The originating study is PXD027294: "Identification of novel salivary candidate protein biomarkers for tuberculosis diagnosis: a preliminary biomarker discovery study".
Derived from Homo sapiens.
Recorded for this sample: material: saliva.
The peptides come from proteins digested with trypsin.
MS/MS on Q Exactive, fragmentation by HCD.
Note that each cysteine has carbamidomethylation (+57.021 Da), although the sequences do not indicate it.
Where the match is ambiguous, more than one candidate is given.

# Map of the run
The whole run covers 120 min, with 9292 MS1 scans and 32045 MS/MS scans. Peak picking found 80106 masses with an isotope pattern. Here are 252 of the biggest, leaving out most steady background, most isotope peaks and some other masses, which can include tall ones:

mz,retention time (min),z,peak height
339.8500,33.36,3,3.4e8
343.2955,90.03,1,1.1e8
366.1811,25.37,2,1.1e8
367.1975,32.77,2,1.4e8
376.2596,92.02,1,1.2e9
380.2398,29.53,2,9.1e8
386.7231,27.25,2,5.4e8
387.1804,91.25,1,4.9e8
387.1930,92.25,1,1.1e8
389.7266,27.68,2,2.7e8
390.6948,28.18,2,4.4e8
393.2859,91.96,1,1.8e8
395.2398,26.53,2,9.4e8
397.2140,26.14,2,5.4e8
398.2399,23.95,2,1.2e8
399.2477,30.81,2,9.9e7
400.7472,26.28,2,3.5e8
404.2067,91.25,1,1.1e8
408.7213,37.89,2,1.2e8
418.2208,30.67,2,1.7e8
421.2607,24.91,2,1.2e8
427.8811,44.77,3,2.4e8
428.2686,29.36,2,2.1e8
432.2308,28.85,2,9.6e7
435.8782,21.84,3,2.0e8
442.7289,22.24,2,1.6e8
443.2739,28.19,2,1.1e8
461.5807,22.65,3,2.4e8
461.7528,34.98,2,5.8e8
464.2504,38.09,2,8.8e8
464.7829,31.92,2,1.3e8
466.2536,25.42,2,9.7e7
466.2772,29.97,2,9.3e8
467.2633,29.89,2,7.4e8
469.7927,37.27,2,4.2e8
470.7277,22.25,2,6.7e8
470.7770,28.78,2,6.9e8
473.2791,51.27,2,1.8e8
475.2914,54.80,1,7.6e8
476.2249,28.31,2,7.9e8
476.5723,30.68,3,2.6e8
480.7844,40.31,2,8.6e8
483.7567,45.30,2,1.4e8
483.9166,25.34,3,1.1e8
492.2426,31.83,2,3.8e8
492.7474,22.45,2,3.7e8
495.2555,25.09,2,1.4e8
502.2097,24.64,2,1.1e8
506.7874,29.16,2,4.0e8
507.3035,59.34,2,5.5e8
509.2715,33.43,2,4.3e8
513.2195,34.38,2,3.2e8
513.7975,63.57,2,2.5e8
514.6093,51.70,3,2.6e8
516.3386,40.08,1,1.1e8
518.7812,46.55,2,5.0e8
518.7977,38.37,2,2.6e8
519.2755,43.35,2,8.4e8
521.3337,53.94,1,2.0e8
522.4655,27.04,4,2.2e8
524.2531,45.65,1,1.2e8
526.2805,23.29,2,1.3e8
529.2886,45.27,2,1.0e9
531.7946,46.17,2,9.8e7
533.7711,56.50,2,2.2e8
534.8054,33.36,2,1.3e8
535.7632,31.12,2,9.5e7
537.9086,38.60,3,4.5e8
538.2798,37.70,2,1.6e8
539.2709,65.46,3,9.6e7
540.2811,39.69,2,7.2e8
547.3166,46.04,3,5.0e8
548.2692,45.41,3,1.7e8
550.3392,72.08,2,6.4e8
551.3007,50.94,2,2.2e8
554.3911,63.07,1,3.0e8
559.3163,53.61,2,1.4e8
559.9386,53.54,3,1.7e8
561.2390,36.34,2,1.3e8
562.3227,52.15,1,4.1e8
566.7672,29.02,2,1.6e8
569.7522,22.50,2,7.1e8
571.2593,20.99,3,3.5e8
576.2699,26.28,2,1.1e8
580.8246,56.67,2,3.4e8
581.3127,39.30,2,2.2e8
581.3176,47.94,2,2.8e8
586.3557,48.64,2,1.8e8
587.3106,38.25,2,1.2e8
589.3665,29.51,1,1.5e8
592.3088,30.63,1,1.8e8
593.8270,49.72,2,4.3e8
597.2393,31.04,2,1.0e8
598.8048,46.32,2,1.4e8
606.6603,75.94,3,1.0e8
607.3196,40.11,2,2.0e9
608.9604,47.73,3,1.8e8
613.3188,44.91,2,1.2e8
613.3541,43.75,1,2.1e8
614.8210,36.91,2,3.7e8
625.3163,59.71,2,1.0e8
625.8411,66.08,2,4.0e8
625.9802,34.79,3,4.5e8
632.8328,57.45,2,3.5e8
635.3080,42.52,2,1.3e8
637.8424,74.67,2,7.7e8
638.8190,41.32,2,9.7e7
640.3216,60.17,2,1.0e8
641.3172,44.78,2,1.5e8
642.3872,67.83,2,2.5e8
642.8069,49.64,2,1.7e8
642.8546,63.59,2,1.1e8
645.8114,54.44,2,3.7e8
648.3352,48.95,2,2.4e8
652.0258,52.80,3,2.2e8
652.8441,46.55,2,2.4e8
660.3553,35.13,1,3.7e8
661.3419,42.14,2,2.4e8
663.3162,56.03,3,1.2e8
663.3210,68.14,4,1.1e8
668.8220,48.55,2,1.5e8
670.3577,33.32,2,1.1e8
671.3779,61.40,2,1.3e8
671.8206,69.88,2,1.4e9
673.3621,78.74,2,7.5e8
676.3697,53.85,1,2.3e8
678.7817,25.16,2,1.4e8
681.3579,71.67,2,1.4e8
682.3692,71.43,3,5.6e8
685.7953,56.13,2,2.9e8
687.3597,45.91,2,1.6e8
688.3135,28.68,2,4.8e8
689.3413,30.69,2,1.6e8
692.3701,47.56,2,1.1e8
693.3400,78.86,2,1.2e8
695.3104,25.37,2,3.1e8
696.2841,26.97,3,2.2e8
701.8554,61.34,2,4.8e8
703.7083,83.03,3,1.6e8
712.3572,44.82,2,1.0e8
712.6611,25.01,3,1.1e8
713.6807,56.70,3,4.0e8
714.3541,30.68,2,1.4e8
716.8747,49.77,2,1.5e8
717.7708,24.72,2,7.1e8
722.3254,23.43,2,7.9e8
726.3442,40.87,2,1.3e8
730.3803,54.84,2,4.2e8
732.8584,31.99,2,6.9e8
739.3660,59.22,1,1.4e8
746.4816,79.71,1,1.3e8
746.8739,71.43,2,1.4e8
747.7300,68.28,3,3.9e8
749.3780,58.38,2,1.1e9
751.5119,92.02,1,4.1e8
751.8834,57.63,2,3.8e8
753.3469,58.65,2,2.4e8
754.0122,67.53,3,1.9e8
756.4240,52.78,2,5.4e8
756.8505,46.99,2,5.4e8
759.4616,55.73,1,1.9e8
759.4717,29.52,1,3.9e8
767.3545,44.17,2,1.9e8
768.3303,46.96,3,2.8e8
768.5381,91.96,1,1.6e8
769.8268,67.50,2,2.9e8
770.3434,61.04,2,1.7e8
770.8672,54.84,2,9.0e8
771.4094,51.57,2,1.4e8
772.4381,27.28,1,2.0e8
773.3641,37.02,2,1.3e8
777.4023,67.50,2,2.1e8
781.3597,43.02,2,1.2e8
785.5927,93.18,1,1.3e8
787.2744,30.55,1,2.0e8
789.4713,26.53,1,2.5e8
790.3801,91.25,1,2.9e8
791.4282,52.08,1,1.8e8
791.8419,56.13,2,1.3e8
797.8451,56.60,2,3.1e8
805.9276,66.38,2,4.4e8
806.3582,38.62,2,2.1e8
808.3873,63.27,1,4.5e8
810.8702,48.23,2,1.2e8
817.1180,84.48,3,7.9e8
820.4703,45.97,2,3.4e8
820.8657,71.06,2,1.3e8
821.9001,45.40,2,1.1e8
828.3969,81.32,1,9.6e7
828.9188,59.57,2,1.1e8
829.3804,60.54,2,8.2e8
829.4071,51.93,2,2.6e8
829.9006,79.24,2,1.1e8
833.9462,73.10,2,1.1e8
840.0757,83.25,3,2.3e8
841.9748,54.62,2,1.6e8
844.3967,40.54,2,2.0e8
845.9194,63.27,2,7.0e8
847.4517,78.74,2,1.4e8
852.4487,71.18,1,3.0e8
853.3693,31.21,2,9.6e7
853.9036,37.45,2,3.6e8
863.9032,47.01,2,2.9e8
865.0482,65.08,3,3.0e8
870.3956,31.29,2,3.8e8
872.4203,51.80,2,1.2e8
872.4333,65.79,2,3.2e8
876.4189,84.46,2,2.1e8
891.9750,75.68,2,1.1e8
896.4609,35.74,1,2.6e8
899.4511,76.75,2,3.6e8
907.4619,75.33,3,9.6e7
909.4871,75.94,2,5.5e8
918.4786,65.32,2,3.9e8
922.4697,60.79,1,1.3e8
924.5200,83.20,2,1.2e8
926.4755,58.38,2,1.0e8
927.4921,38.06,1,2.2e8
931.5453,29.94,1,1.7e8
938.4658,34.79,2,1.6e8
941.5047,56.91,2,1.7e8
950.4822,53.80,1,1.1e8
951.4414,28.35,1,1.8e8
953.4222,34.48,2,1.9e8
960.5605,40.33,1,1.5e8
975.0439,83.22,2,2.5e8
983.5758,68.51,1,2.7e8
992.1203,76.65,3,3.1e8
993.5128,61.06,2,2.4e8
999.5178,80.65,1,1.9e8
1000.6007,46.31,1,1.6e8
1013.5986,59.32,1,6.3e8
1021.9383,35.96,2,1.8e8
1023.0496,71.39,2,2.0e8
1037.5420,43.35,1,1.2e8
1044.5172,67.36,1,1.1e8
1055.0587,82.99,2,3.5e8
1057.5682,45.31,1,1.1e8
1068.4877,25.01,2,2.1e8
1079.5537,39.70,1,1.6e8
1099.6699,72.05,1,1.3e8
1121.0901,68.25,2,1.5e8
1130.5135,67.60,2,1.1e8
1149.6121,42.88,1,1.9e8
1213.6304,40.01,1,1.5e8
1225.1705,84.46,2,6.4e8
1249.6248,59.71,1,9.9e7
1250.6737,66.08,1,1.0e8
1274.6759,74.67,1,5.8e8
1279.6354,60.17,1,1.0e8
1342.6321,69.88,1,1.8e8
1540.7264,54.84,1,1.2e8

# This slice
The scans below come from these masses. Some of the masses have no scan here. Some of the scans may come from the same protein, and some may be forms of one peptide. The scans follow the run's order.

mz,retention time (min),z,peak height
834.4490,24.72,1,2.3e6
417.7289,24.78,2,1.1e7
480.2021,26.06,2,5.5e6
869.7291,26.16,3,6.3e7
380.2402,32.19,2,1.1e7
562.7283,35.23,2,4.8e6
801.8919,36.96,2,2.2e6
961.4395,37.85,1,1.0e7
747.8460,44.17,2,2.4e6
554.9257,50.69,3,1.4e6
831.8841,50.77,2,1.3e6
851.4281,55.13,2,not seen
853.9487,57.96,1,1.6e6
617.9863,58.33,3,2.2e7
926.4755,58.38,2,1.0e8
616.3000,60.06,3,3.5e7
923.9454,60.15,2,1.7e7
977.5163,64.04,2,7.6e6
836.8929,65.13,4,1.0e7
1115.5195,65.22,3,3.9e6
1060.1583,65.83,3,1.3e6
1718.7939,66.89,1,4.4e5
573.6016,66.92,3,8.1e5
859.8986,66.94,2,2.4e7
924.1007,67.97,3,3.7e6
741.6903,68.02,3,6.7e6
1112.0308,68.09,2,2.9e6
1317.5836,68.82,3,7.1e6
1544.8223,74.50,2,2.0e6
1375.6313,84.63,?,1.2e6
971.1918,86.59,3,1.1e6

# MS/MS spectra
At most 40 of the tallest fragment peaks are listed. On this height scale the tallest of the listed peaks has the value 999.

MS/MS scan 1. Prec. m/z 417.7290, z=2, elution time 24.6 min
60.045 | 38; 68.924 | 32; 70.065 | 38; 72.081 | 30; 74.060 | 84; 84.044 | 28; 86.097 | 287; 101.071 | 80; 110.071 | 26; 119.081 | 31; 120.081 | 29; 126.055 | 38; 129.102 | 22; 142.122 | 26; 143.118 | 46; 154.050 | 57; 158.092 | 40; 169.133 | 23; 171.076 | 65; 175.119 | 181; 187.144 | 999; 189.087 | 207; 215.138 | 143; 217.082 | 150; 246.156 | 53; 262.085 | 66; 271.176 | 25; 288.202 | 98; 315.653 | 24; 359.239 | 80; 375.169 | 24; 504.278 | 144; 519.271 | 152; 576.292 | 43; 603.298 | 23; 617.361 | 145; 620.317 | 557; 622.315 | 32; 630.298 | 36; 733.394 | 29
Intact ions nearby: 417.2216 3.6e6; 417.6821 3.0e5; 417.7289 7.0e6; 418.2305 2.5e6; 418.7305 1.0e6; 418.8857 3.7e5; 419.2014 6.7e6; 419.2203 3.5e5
Sequence: TLTCLAR
How sure: 99%
From: Immunoglobulin alpha-2 heavy chain (P0DOX2) (or a close relative)
Peak assignments: 175.119 (y1) | 246.156 (y2) | 359.239 (y3) | 519.271 (y4) | 620.317 (y5) | 733.394 (y6) | 215.138 (b2) | 158.092 (y1-NH3) | 74.060 (a1) | 187.144 (a2) | 262.085 (int TC) | 375.169 (int LTC) | 86.097 (imm(L/I))

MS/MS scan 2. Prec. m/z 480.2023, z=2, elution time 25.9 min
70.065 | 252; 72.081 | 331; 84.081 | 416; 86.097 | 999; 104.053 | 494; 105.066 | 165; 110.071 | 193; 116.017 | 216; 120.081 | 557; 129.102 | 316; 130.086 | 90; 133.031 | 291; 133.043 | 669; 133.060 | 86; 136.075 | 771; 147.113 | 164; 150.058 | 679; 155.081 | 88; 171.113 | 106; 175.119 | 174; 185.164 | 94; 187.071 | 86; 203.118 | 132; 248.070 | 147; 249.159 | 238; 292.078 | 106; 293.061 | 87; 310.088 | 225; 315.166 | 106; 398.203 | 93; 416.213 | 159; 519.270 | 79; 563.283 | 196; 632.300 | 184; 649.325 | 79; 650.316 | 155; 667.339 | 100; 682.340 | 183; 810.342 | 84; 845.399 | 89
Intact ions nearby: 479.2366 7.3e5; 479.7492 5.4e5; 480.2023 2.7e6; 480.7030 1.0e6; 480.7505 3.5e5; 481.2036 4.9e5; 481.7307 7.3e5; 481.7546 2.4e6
Sequence: KGETFSCM
How sure: 99%
From: Immunoglobulin alpha-2 heavy chain (P0DOX2) (or a close relative)
Peak assignments: 150.058 (y1) | 310.088 (y2) | 315.166 (b3) | 416.213 (b4) | 563.283 (b5) | 650.316 (b6) | 810.342 (b7) | 292.078 (y2-H2O) | 398.203 (b4-H2O) | 632.300 (b6-H2O) | 84.081 (imm(K-NH3)) | 104.053 (imm(M)) | 120.081 (imm(F)) | 133.043 (imm(C(cam)))

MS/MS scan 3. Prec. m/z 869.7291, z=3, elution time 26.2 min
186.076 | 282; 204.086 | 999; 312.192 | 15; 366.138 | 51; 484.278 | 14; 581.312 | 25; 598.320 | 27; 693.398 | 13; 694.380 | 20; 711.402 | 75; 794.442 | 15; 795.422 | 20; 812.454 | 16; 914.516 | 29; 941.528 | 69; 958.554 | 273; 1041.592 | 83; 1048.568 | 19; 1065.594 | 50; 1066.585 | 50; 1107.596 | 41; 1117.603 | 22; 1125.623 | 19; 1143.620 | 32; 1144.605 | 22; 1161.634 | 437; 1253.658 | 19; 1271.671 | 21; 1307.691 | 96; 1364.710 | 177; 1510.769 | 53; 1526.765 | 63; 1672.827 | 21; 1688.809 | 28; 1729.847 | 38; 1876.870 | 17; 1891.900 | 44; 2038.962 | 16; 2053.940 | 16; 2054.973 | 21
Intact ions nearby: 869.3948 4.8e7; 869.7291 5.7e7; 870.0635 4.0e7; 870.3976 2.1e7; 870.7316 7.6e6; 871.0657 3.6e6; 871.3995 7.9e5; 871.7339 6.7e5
Sequence: TPLTAN[+1647.6132]ITK as its M+1 isotope
How sure: 90%
From: Immunoglobulin alpha-2 heavy chain (P0DOX2) (or a close relative)
Peak assignments: 312.192 (b3) | 484.278 (b5) | 598.320 (b6) | 711.402 (b7) | 812.454 (b8) | 693.398 (b7-H2O) | 694.380 (b7-NH3) | 794.442 (b8-H2O) | 795.422 (b8-NH3) | 186.076 (HexNAc-H2O) | 204.086 (HexNAc) | 366.138 (HexHexNAc) | 958.554 (Y0) | 1161.634 (Y1) | 1307.691 (Y1+Fuc) | 1364.710 (Y2) | 1510.769 (Y2+Fuc) | 1526.765 (Y3) | 1688.809 (Y4)

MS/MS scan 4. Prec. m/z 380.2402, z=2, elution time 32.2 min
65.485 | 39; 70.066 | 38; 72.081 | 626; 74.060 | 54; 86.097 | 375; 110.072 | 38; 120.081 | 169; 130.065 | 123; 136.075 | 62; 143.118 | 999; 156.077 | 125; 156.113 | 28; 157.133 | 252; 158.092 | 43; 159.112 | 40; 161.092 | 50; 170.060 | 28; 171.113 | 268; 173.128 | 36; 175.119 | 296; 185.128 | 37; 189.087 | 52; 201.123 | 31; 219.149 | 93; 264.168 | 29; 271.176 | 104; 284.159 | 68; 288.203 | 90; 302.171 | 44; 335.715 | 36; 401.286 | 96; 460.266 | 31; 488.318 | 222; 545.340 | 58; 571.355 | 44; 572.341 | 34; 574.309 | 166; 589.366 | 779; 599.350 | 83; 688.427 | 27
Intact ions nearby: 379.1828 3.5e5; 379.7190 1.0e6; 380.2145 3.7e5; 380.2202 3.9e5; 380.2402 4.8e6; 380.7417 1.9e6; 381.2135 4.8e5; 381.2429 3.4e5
Sequence: AVTSILR
How sure: 99%
From: Immunoglobulin alpha-2 heavy chain (P0DOX2) (or a close relative)
Peak assignments: 175.119 (y1) | 288.203 (y2) | 401.286 (y3) | 488.318 (y4) | 589.366 (y5) | 688.427 (y6) | 171.113 (b2) | 158.092 (y1-NH3) | 271.176 (y2-NH3) | 571.355 (y5-H2O) | 572.341 (y5-NH3) | 335.715 (y6-H2O^2) | 143.118 (a2) | 161.092 (int TS-CO) | 173.128 (int VT-CO) | 189.087 (int TS) | 201.123 (int VT) | 284.159 (int TSI-H2O) | 302.171 (int TSI) | 72.081 (imm(V)) | 74.060 (imm(T)) | 86.097 (imm(L/I))

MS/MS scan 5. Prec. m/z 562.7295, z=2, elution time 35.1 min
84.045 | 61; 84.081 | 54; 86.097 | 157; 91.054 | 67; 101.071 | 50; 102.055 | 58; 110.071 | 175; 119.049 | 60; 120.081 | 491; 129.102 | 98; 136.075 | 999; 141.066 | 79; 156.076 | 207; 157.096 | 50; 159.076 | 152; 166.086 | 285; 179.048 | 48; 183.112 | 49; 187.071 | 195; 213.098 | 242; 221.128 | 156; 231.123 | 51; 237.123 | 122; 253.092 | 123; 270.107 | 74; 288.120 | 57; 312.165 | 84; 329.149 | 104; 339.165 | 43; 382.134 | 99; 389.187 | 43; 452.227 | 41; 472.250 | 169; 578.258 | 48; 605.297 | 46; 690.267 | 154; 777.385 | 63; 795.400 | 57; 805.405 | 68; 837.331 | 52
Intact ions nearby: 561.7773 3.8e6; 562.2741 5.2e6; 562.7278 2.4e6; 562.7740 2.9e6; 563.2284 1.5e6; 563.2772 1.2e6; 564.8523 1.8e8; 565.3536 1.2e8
Sequence: GETFSCMVGH
How sure: 99%
From: Immunoglobulin alpha-2 heavy chain (P0DOX2) (or a close relative)
Peak assignments: 156.076 (y1) | 213.098 (y2) | 312.165 (y3) | 690.267 (y6) | 837.331 (y7) | 187.071 (b2) | 288.120 (b3) | 270.107 (b3-H2O) | 159.076 (a2) | 84.045 (imm(E-H2O)) | 102.055 (imm(E)) | 110.071 (imm(H)) | 120.081 (imm(F))

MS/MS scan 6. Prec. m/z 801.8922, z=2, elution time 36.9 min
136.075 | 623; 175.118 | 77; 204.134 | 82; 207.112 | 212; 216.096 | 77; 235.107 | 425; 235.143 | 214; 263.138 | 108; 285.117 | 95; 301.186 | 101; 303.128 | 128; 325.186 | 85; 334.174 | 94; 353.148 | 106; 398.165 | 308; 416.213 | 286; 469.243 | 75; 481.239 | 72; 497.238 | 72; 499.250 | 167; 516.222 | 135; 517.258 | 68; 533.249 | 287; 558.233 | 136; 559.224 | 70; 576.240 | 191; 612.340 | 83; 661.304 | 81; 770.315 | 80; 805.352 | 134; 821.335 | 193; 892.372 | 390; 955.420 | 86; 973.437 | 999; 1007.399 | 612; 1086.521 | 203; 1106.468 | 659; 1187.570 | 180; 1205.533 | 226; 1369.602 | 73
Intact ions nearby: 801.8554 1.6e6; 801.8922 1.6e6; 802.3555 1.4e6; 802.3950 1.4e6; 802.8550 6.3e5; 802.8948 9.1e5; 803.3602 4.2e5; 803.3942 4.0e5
Sequence: SSQLTLPATQCPDGK
How sure: 99%
From: Immunoglobulin alpha-2 heavy chain (P0DOX2) (or a close relative)
Peak assignments: 204.134 (y2) | 576.240 (y5) | 805.352 (y7) | 973.437 (y9) | 1086.521 (y10) | 303.128 (b3) | 416.213 (b4) | 517.258 (b5) | 1187.570 (b11) | 558.233 (y5-H2O) | 955.420 (y9-H2O) | 285.117 (b3-H2O) | 499.250 (b5-H2O)

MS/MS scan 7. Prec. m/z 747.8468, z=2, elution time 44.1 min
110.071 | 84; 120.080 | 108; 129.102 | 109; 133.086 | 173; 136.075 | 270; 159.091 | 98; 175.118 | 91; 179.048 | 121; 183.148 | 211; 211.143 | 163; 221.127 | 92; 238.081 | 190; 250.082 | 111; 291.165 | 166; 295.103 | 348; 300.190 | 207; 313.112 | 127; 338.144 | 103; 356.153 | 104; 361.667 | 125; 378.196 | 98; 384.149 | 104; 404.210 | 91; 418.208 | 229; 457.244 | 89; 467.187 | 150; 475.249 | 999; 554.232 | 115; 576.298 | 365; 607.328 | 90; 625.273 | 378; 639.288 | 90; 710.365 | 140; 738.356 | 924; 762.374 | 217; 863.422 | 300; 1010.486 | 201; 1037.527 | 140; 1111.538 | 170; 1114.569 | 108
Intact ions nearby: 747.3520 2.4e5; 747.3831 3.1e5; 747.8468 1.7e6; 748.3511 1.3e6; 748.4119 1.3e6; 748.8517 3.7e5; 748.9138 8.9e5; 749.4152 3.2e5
Sequence: D[-18.0106]ASGATFTWTPSSGK
How sure: 80%
Other contenders: DAS[-18.0106]GATFTWTPSSGK - 10%
Same sequence; the site is what is uncertain.
From: Immunoglobulin alpha-2 heavy chain (P0DOX2) (or a close relative)
Peak assignments for the first candidate: 291.165 (y3) | 378.196 (y4) | 475.249 (y5) | 576.298 (y6) | 762.374 (y7) | 863.422 (y8) | 1010.486 (y9) | 1111.538 (y10) | 313.112 (b4) | 384.149 (b5) | 129.102 (y1-H2O) | 457.244 (y5-H2O) | 238.081 (b3-H2O) | 295.103 (b4-H2O) | 467.187 (b6-H2O) | 356.153 (a5) | 120.080 (imm(F)) | 159.091 (imm(W))

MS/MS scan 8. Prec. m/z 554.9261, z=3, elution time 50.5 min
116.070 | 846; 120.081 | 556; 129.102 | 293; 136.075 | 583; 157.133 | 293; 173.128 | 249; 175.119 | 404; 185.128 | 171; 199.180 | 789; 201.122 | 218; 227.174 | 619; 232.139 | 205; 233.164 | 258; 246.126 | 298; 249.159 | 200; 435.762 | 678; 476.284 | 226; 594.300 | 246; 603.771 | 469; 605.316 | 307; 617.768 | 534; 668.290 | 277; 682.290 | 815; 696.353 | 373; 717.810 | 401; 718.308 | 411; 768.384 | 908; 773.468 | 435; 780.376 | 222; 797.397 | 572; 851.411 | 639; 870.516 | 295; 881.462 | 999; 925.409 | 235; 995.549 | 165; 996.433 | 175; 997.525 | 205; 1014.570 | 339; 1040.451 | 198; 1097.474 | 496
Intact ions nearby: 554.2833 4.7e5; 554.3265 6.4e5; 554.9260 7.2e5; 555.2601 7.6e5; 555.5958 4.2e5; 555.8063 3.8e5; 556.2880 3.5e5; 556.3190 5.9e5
Sequence: KGETFSCMVGHEALP
How sure: 90%
From: Immunoglobulin alpha-2 heavy chain (P0DOX2) (or a close relative)
Peak assignments: 116.070 (y1) | 1040.451 (b9) | 1097.474 (b10) | 617.768 (b11^2) | 682.290 (b12^2) | 717.810 (b13^2) | 120.081 (imm(F)) | 718.308 (b13^2+i)

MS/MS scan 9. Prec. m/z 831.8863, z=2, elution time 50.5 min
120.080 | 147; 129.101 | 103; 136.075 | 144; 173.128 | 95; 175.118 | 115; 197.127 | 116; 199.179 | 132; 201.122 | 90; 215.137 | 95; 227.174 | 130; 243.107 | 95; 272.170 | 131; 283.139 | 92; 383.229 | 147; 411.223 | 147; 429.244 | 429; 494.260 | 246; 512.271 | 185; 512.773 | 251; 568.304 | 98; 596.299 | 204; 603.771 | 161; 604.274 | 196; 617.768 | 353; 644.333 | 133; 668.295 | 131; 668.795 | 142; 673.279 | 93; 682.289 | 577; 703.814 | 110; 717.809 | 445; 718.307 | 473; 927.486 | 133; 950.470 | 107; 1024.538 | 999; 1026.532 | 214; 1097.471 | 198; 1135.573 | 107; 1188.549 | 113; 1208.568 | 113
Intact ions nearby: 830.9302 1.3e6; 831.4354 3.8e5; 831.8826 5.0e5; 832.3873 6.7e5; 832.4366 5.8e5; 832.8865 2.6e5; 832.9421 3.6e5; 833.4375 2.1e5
Same neutral mass as scan 8, in a different charge state and at about the same time. Recurring here: that scan's b10, b11^2, b12^2 and b13^2.
Sequence: KGETFSCMVGHEALP
How sure: 75%
From: Immunoglobulin alpha-2 heavy chain (P0DOX2) (or a close relative), if the peptide is right
Peak assignments: 1097.471 (b10) | 617.768 (b11^2) | 682.289 (b12^2) | 717.809 (b13^2) | 411.223 (y4-H2O) | 673.279 (b12-H2O^2) | 120.080 (imm(F)) | 718.307 (b13^2+i)

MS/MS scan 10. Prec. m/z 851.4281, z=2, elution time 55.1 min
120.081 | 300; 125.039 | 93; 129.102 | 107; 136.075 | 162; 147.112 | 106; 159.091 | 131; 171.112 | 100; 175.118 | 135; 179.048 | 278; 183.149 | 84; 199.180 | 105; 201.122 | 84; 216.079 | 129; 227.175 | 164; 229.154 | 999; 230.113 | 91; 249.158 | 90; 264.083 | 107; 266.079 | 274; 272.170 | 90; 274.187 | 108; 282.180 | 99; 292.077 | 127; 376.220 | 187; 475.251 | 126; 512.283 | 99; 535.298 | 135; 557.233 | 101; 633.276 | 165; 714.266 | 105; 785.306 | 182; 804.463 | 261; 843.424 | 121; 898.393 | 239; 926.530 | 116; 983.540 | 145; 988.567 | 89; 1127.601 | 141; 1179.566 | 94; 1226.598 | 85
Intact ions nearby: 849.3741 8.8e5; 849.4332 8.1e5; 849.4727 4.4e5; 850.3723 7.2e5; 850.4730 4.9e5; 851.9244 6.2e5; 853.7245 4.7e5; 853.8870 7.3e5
Sequence: CMVGHEALPLAFTQK
How sure: 99%
From: Immunoglobulin alpha-2 heavy chain (P0DOX2) (or a close relative)
Peak assignments: 147.112 (y1) | 376.220 (y3) | 804.463 (y7) | 988.567 (y9) | 292.077 (b2) | 714.266 (b6) | 785.306 (b7) | 898.393 (b8) | 1179.566 (b11) | 129.102 (y1-H2O) | 264.083 (a2) | 282.180 (int ALP) | 120.081 (imm(F))

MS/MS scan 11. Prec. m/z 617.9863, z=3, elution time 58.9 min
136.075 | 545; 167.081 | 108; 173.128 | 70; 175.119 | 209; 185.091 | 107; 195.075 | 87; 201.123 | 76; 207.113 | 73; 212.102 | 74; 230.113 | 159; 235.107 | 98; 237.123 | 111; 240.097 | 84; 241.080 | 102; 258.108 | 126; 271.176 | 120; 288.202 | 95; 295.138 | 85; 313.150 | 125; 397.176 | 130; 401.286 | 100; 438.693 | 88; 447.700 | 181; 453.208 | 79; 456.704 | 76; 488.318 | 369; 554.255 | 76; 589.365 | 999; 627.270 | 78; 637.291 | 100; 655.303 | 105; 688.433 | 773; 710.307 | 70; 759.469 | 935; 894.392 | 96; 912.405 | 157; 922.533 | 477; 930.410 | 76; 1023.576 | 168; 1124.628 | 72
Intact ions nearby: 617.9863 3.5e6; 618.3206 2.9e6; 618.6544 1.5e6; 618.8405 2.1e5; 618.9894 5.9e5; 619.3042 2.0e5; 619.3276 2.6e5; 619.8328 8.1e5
Relative to scan 4, the neutral mass is about 1092.47 Da heavier. Recurring here: scan 4's y1, y2, y3, y4, y5 and y6.
Sequence: QEPSQGTTTYAVTSILR
How sure: 99%
From: Immunoglobulin alpha-2 heavy chain (P0DOX2) (or a close relative)
Peak assignments: 175.119 (y1) | 288.202 (y2) | 401.286 (y3) | 488.318 (y4) | 589.365 (y5) | 688.433 (y6) | 759.469 (y7) | 922.533 (y8) | 1023.576 (y9) | 1124.628 (y10) | 258.108 (b2) | 627.270 (b6) | 930.410 (b9) | 271.176 (y2-NH3) | 240.097 (b2-H2O) | 241.080 (b2-NH3) | 710.307 (b7-H2O) | 912.405 (b9-H2O) | 230.113 (a2) | 167.081 (int PS-H2O) | 173.128 (int VT-CO) | 185.091 (int PS) | 201.123 (int VT) | 207.113 (int YA-CO) | 235.107 (int YA) | 295.138 (int PSQ-H2O) | 313.150 (int PSQ) | 136.075 (imm(Y))

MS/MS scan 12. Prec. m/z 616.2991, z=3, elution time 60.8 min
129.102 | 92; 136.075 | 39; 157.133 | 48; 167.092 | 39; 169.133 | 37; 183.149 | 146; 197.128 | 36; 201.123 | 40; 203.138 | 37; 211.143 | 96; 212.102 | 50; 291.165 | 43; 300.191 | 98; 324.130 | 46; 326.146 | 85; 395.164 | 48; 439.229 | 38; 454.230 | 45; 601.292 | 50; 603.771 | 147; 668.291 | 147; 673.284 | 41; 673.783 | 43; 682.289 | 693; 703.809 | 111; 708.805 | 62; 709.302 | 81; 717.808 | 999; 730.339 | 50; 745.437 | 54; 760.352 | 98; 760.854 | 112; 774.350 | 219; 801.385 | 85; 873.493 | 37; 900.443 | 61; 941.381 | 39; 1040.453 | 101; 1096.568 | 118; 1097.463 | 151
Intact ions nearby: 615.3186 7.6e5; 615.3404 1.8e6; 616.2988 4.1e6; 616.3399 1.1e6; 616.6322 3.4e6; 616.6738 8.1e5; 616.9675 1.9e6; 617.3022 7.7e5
Against scan 8, the neutral mass is about 184.12 Da heavier. Recurring here: scan 8's b9, b10, b12^2 and b13^2. Moved by the same mass: scan 8's y1 to 300.191 (y3 here).
Sequence: KGETFSCMVGHEALPLA
How sure: 90%
From: Immunoglobulin alpha-2 heavy chain (P0DOX2) (or a close relative)
Peak assignments: 203.138 (y2) | 300.191 (y3) | 941.381 (b8) | 1040.453 (b9) | 1097.463 (b10) | 682.289 (b12^2) | 717.808 (b13^2) | 774.350 (b14^2) | 673.284 (b12-H2O^2) | 673.783 (b12-NH3^2) | 708.805 (b13-H2O^2) | 183.149 (int LP-CO) | 211.143 (int LP) | 324.130 (int GHE) | 395.164 (int GHEA) | 709.302 (b13-H2O^2+i)

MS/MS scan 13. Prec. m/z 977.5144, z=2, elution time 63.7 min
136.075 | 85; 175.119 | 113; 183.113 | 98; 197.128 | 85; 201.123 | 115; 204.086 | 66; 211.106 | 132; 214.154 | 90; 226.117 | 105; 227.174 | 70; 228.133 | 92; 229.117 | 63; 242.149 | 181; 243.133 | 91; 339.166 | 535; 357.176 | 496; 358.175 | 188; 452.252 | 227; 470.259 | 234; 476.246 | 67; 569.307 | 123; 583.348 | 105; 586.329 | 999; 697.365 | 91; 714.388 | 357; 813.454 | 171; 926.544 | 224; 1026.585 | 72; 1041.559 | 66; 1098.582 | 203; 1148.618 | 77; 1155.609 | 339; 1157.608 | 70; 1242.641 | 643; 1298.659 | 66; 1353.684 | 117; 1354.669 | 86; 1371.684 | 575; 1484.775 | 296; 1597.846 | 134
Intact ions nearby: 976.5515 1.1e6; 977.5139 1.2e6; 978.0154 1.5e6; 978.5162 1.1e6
Sequence: no confident match

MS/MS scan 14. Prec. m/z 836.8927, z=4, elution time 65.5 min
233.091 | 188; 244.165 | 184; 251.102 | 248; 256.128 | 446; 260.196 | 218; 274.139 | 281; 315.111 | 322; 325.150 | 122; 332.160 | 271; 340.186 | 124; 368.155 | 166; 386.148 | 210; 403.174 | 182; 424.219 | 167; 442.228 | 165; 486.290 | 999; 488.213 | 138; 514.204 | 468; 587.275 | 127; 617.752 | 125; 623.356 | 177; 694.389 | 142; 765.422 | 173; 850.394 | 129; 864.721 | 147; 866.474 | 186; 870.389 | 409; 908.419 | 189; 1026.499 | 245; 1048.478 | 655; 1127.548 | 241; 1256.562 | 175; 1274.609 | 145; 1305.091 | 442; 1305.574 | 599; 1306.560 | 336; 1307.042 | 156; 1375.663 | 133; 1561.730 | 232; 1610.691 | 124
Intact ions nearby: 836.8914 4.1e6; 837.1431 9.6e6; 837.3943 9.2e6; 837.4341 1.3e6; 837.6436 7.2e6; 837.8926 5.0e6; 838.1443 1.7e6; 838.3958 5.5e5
Sequence: YSVSSVLPGCAQPWNHGETFTCTAAHPELK
How sure: 99%
From: Immunoglobulin alpha-2 heavy chain (P0DOX2) (or a close relative)
Peak assignments: 260.196 (y2) | 486.290 (y4) | 623.356 (y5) | 694.389 (y6) | 765.422 (y7) | 866.474 (y8) | 1026.499 (y9) | 1127.548 (y10) | 1274.609 (y11) | 1375.663 (y12) | 1561.730 (y14) | 1048.478 (y18^2) | 1256.562 (y22^2) | 1305.091 (y23^2) | 870.389 (y23^3) | 251.102 (b2) | 233.091 (b2-H2O) | 332.160 (b3-H2O) | 256.128 (int SVS-H2O) | 274.139 (int SVS) | 315.111 (int PGC) | 340.186 (int PEL) | 386.148 (int PGCA) | 514.204 (int PGCAQ)

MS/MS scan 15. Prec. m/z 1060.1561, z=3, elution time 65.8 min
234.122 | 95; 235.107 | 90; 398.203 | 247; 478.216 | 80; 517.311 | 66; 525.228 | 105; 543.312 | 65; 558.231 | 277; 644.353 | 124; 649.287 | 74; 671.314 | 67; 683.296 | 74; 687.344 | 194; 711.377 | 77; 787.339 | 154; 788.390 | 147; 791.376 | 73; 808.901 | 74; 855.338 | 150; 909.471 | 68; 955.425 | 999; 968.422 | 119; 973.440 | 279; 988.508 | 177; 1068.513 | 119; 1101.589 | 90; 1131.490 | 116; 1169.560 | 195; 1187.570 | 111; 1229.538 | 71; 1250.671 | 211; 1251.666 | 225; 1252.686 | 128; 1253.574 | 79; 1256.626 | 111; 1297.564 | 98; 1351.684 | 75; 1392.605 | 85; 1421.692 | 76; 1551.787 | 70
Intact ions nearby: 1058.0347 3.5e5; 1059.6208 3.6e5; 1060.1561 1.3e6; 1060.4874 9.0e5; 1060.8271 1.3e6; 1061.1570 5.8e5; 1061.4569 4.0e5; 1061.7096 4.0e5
Sequence: none found

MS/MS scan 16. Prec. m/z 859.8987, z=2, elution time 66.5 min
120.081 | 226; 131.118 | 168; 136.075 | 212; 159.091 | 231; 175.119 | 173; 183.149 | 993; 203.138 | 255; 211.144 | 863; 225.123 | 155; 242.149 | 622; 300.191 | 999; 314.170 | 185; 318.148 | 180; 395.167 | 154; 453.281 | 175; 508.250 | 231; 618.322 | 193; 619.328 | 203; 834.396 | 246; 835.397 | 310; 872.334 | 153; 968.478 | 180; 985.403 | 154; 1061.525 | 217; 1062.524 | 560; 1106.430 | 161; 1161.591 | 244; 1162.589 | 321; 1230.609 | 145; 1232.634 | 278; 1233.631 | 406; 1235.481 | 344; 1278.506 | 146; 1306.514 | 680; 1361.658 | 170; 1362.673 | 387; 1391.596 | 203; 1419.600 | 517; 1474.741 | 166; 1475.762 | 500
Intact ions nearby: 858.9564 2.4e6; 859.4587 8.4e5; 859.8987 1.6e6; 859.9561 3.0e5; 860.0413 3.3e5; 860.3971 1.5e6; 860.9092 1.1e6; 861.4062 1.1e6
Sequence: GETFSCMVGHEALPLA
How sure: 75%
From: Immunoglobulin alpha-2 heavy chain (P0DOX2) (or a close relative), if the peptide is right
Peak assignments: 203.138 (y2) | 300.191 (y3) | 1106.430 (b10) | 1235.481 (b11) | 1306.514 (b12) | 1419.600 (b13) | 1391.596 (a13) | 314.170 (int EAL) | 395.167 (int GHEA) | 120.081 (imm(F))

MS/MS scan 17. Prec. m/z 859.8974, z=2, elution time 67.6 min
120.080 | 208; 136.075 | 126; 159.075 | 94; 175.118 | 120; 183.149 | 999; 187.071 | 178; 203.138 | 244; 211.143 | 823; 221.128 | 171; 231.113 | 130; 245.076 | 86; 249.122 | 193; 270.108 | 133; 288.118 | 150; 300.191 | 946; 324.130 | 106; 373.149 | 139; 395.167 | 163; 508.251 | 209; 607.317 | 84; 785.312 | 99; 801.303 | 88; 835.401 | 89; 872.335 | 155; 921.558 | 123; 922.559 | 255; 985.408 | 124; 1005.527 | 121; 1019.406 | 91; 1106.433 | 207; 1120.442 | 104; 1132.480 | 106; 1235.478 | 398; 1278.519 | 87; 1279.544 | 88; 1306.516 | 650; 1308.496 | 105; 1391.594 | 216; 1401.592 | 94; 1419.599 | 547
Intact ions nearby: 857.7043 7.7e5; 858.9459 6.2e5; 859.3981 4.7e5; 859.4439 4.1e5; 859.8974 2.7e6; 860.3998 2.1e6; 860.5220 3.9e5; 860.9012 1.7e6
Sequence: GETFSCMVGHEALPLA
How sure: 90%
From: Immunoglobulin alpha-2 heavy chain (P0DOX2) (or a close relative)
Peak assignments: 203.138 (y2) | 300.191 (y3) | 187.071 (b2) | 288.118 (b3) | 1106.433 (b10) | 1235.478 (b11) | 1306.516 (b12) | 1419.599 (b13) | 270.108 (b3-H2O) | 1401.592 (b13-H2O) | 159.075 (a2) | 1278.519 (a12) | 183.149 (int LP-CO) | 211.143 (int LP) | 221.128 (int TF-CO) | 231.113 (int MV) | 249.122 (int TF) | 324.130 (int GHE) | 395.167 (int GHEA) | 120.080 (imm(F))

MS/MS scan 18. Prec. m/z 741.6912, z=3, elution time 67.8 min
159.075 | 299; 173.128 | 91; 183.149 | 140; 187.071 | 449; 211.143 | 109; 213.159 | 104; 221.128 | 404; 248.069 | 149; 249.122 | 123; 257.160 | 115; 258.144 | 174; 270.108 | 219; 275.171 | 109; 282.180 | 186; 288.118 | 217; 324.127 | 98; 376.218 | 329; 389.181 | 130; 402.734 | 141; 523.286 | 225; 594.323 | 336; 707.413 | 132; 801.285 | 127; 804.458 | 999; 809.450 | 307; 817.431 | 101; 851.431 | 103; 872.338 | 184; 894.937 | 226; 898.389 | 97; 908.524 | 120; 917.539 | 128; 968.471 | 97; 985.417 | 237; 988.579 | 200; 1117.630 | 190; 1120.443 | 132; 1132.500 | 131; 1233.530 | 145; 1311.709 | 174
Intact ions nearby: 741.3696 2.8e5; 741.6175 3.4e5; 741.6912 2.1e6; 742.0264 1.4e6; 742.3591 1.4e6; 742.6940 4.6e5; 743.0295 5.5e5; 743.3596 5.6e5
Against scan 17, this peptide measures about 504.27 Da heavier. The peaks in common include scan 17's b2 and b3. Shifted by that mass: that scan's y2 to 707.413 (y6 here), y3 to 804.458 (y7 here).
Sequence: GETFSCMVGHEALPLAFTQK
How sure: 99%
From: Immunoglobulin alpha-2 heavy chain (P0DOX2) (or a close relative)
Peak assignments: 275.171 (y2) | 376.218 (y3) | 523.286 (y4) | 594.323 (y5) | 707.413 (y6) | 804.458 (y7) | 402.734 (y7^2) | 917.539 (y8) | 988.579 (y9) | 1117.630 (y10) | 1311.709 (y12) | 851.431 (y15^2) | 894.937 (y16^2) | 968.471 (y17^2) | 187.071 (b2) | 288.118 (b3) | 257.160 (y2-H2O) | 258.144 (y2-NH3) | 270.108 (b3-H2O) | 159.075 (a2) | 183.149 (int LP-CO) | 211.143 (int LP) | 221.128 (int TF-CO) | 248.069 (int SC) | 249.122 (int TF) | 282.180 (int ALP) | 324.127 (int GHE)

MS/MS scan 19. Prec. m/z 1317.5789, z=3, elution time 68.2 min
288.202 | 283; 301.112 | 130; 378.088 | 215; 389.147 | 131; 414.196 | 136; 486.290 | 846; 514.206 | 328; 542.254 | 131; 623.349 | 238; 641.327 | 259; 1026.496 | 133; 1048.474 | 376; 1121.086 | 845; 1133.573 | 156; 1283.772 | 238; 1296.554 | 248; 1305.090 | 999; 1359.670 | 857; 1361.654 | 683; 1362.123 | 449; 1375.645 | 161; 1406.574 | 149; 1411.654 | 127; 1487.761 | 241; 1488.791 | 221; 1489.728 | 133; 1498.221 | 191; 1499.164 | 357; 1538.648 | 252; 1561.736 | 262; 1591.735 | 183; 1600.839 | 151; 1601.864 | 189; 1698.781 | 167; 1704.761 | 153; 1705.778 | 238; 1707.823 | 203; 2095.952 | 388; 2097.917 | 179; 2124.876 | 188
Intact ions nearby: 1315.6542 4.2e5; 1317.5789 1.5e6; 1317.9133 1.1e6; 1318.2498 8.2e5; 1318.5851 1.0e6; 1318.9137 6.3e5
Sequence: DLCGCYSVSSVLPGCAQ[+0.9840]PWNHGETFTCTAAHPELK
How sure: 30%
From: Immunoglobulin alpha-2 heavy chain (P0DOX2) (or a close relative), if the peptide is right
Peak assignments: 486.290 (y4) | 623.349 (y5) | 1026.496 (y9) | 1375.645 (y12) | 1561.736 (y14) | 1698.781 (y15) | 2095.952 (y18) | 1048.474 (y18^2) | 1362.123 (y24^2) | 1411.654 (y25^2) | 1591.735 (y29^2) | 389.147 (b3) | 1296.554 (y23-H2O^2) | 378.088 (int CGC)

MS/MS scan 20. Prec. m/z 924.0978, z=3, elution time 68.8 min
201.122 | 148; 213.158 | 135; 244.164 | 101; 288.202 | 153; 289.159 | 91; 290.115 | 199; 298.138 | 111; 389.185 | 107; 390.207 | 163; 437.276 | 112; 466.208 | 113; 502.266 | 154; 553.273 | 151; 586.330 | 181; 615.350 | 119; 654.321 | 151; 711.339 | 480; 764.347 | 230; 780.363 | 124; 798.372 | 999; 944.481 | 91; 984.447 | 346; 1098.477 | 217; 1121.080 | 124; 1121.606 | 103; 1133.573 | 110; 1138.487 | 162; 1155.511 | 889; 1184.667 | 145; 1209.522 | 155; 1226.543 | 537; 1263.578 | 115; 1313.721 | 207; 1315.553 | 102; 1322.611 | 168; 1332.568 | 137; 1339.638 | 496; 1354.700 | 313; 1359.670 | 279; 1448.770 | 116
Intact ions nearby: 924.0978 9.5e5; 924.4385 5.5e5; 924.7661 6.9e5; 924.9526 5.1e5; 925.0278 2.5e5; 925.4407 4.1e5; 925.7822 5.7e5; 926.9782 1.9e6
Sequence: VLSAMINSNDDN[+0.9840]GVLAGNWSGTYTGGR
How sure: 55%
Other contenders: VLSAMINSN[+0.9840]DDNGVLAGNWSGTYTGGR - 20%; VLSAMIN[+0.9840]SNDDNGVLAGNWSGTYTGGR - 20%
Same sequence; the site is what is uncertain.
From: Protein-glutamine gamma-glutamyltransferase E (TGM3, Q08188)
Peak assignments for the first candidate: 289.159 (y3) | 390.207 (y4) | 553.273 (y5) | 654.321 (y6) | 711.339 (y7) | 798.372 (y8) | 984.447 (y9) | 1098.477 (y10) | 1155.511 (y11) | 1226.543 (y12) | 1339.638 (y13) | 213.158 (b2) | 502.266 (b5) | 615.350 (b6) | 1332.568 (b13) | 780.363 (y8-H2O) | 1138.487 (y11-NH3) | 1209.522 (y12-NH3) | 1322.611 (y13-NH3) | 1315.553 (b13-NH3) | 201.122 (int LS) | 290.115 (int SAM)

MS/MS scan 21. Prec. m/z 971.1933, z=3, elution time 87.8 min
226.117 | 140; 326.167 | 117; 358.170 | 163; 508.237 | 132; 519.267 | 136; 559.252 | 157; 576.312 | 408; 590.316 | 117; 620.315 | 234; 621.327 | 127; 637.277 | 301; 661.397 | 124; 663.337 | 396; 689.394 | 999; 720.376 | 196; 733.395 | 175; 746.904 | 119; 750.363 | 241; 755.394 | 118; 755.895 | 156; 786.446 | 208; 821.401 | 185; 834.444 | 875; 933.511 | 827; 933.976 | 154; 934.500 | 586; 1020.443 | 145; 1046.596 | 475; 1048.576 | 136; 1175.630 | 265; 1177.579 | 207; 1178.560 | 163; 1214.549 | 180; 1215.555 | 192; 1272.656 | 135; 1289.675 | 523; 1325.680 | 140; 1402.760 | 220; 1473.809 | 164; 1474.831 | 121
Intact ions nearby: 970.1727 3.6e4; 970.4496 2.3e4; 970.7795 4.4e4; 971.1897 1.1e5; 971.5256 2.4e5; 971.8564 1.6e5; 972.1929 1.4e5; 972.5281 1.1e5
Against scan 1, the neutral mass is about 2077.11 Da heavier. Shared peaks include that scan's y4, y5 and y6.
Sequence: PEVHLLPPPSEELALNELVTLTCLAR
How sure: 99%
From: Immunoglobulin alpha-2 heavy chain (P0DOX2) (or a close relative)
Peak assignments: 519.267 (y4) | 620.315 (y5) | 733.395 (y6) | 834.444 (y7) | 933.511 (y8) | 1046.596 (y9) | 1175.630 (y10) | 1289.675 (y11) | 1402.760 (y12) | 1473.809 (y13) | 326.167 (b3) | 576.312 (b5) | 689.394 (b6) | 786.446 (b7) | 1325.680 (b12) | 663.337 (b12^2) | 755.394 (b14^2) | 1272.656 (y11-NH3) | 661.397 (a6) | 508.237 (int PPPSE) | 637.277 (int PPPSEE) | 755.895 (b14^2+i)

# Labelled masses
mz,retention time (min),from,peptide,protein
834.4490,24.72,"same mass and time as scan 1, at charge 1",TLTCLAR,Immunoglobulin alpha-2 heavy chain (P0DOX2) (or a close relative)
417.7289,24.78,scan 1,TLTCLAR,Immunoglobulin alpha-2 heavy chain (P0DOX2) (or a close relative)
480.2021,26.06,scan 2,KGETFSCM,Immunoglobulin alpha-2 heavy chain (P0DOX2) (or a close relative)
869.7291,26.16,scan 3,TPLTAN[+1647.6132]ITK as its M+1 isotope,Immunoglobulin alpha-2 heavy chain (P0DOX2) (or a close relative)
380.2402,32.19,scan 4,AVTSILR,Immunoglobulin alpha-2 heavy chain (P0DOX2) (or a close relative)
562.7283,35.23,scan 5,GETFSCMVGH,Immunoglobulin alpha-2 heavy chain (P0DOX2) (or a close relative)
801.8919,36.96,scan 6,SSQLTLPATQCPDGK,Immunoglobulin alpha-2 heavy chain (P0DOX2) (or a close relative)
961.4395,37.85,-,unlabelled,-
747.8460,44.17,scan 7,D[-18.0106]ASGATFTWTPSSGK (site uncertain),Immunoglobulin alpha-2 heavy chain (P0DOX2) (or a close relative)
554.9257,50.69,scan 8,KGETFSCMVGHEALP,Immunoglobulin alpha-2 heavy chain (P0DOX2) (or a close relative)
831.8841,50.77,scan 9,KGETFSCMVGHEALP (uncertain),"Immunoglobulin alpha-2 heavy chain (P0DOX2) (or a close relative), if the peptide is right"
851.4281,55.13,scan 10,CMVGHEALPLAFTQK,Immunoglobulin alpha-2 heavy chain (P0DOX2) (or a close relative)
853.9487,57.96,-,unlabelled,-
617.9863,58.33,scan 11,QEPSQGTTTYAVTSILR,Immunoglobulin alpha-2 heavy chain (P0DOX2) (or a close relative)
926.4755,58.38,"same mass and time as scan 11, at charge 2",QEPSQGTTTYAVTSILR,Immunoglobulin alpha-2 heavy chain (P0DOX2) (or a close relative)
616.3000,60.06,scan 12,KGETFSCMVGHEALPLA,Immunoglobulin alpha-2 heavy chain (P0DOX2) (or a close relative)
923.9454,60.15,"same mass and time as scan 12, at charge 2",KGETFSCMVGHEALPLA,Immunoglobulin alpha-2 heavy chain (P0DOX2) (or a close relative)
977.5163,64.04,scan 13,unlabelled,-
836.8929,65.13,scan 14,YSVSSVLPGCAQPWNHGETFTCTAAHPELK,Immunoglobulin alpha-2 heavy chain (P0DOX2) (or a close relative)
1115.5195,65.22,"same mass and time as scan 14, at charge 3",YSVSSVLPGCAQPWNHGETFTCTAAHPELK,Immunoglobulin alpha-2 heavy chain (P0DOX2) (or a close relative)
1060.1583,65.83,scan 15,unlabelled,-
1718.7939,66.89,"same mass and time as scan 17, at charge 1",GETFSCMVGHEALPLA,Immunoglobulin alpha-2 heavy chain (P0DOX2) (or a close relative)
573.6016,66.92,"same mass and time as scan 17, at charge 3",GETFSCMVGHEALPLA,Immunoglobulin alpha-2 heavy chain (P0DOX2) (or a close relative)
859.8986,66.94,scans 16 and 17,GETFSCMVGHEALPLA,Immunoglobulin alpha-2 heavy chain (P0DOX2) (or a close relative)
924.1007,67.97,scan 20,VLSAMINSNDDN[+0.9840]GVLAGNWSGTYTGGR (site uncertain),TGM3
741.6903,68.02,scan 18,GETFSCMVGHEALPLAFTQK,Immunoglobulin alpha-2 heavy chain (P0DOX2) (or a close relative)
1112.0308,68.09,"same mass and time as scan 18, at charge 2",GETFSCMVGHEALPLAFTQK,Immunoglobulin alpha-2 heavy chain (P0DOX2) (or a close relative)
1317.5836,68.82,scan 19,DLCGCYSVSSVLPGCAQ[+0.9840]PWNHGETFTCTAAHPELK (only a guess),"Immunoglobulin alpha-2 heavy chain (P0DOX2) (or a close relative), if the peptide is right"
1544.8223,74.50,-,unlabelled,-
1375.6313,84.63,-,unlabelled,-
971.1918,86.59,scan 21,PEVHLLPPPSEELALNELVTLTCLAR,Immunoglobulin alpha-2 heavy chain (P0DOX2) (or a close relative)

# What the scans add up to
- Scans 1, 2, 3, 4, 5, 6, 7, 8, 10, 11, 12, 14, 17, 18 and 21: 15 peptides of Immunoglobulin alpha-2 heavy chain (P0DOX2). These scans cover residues 182-196, 256-270, 285-323, 330-355, 385-401 and 409-429 of its 455 residues. Each could also come from a close relative. Scans 9, 16 and 19 may belong here too.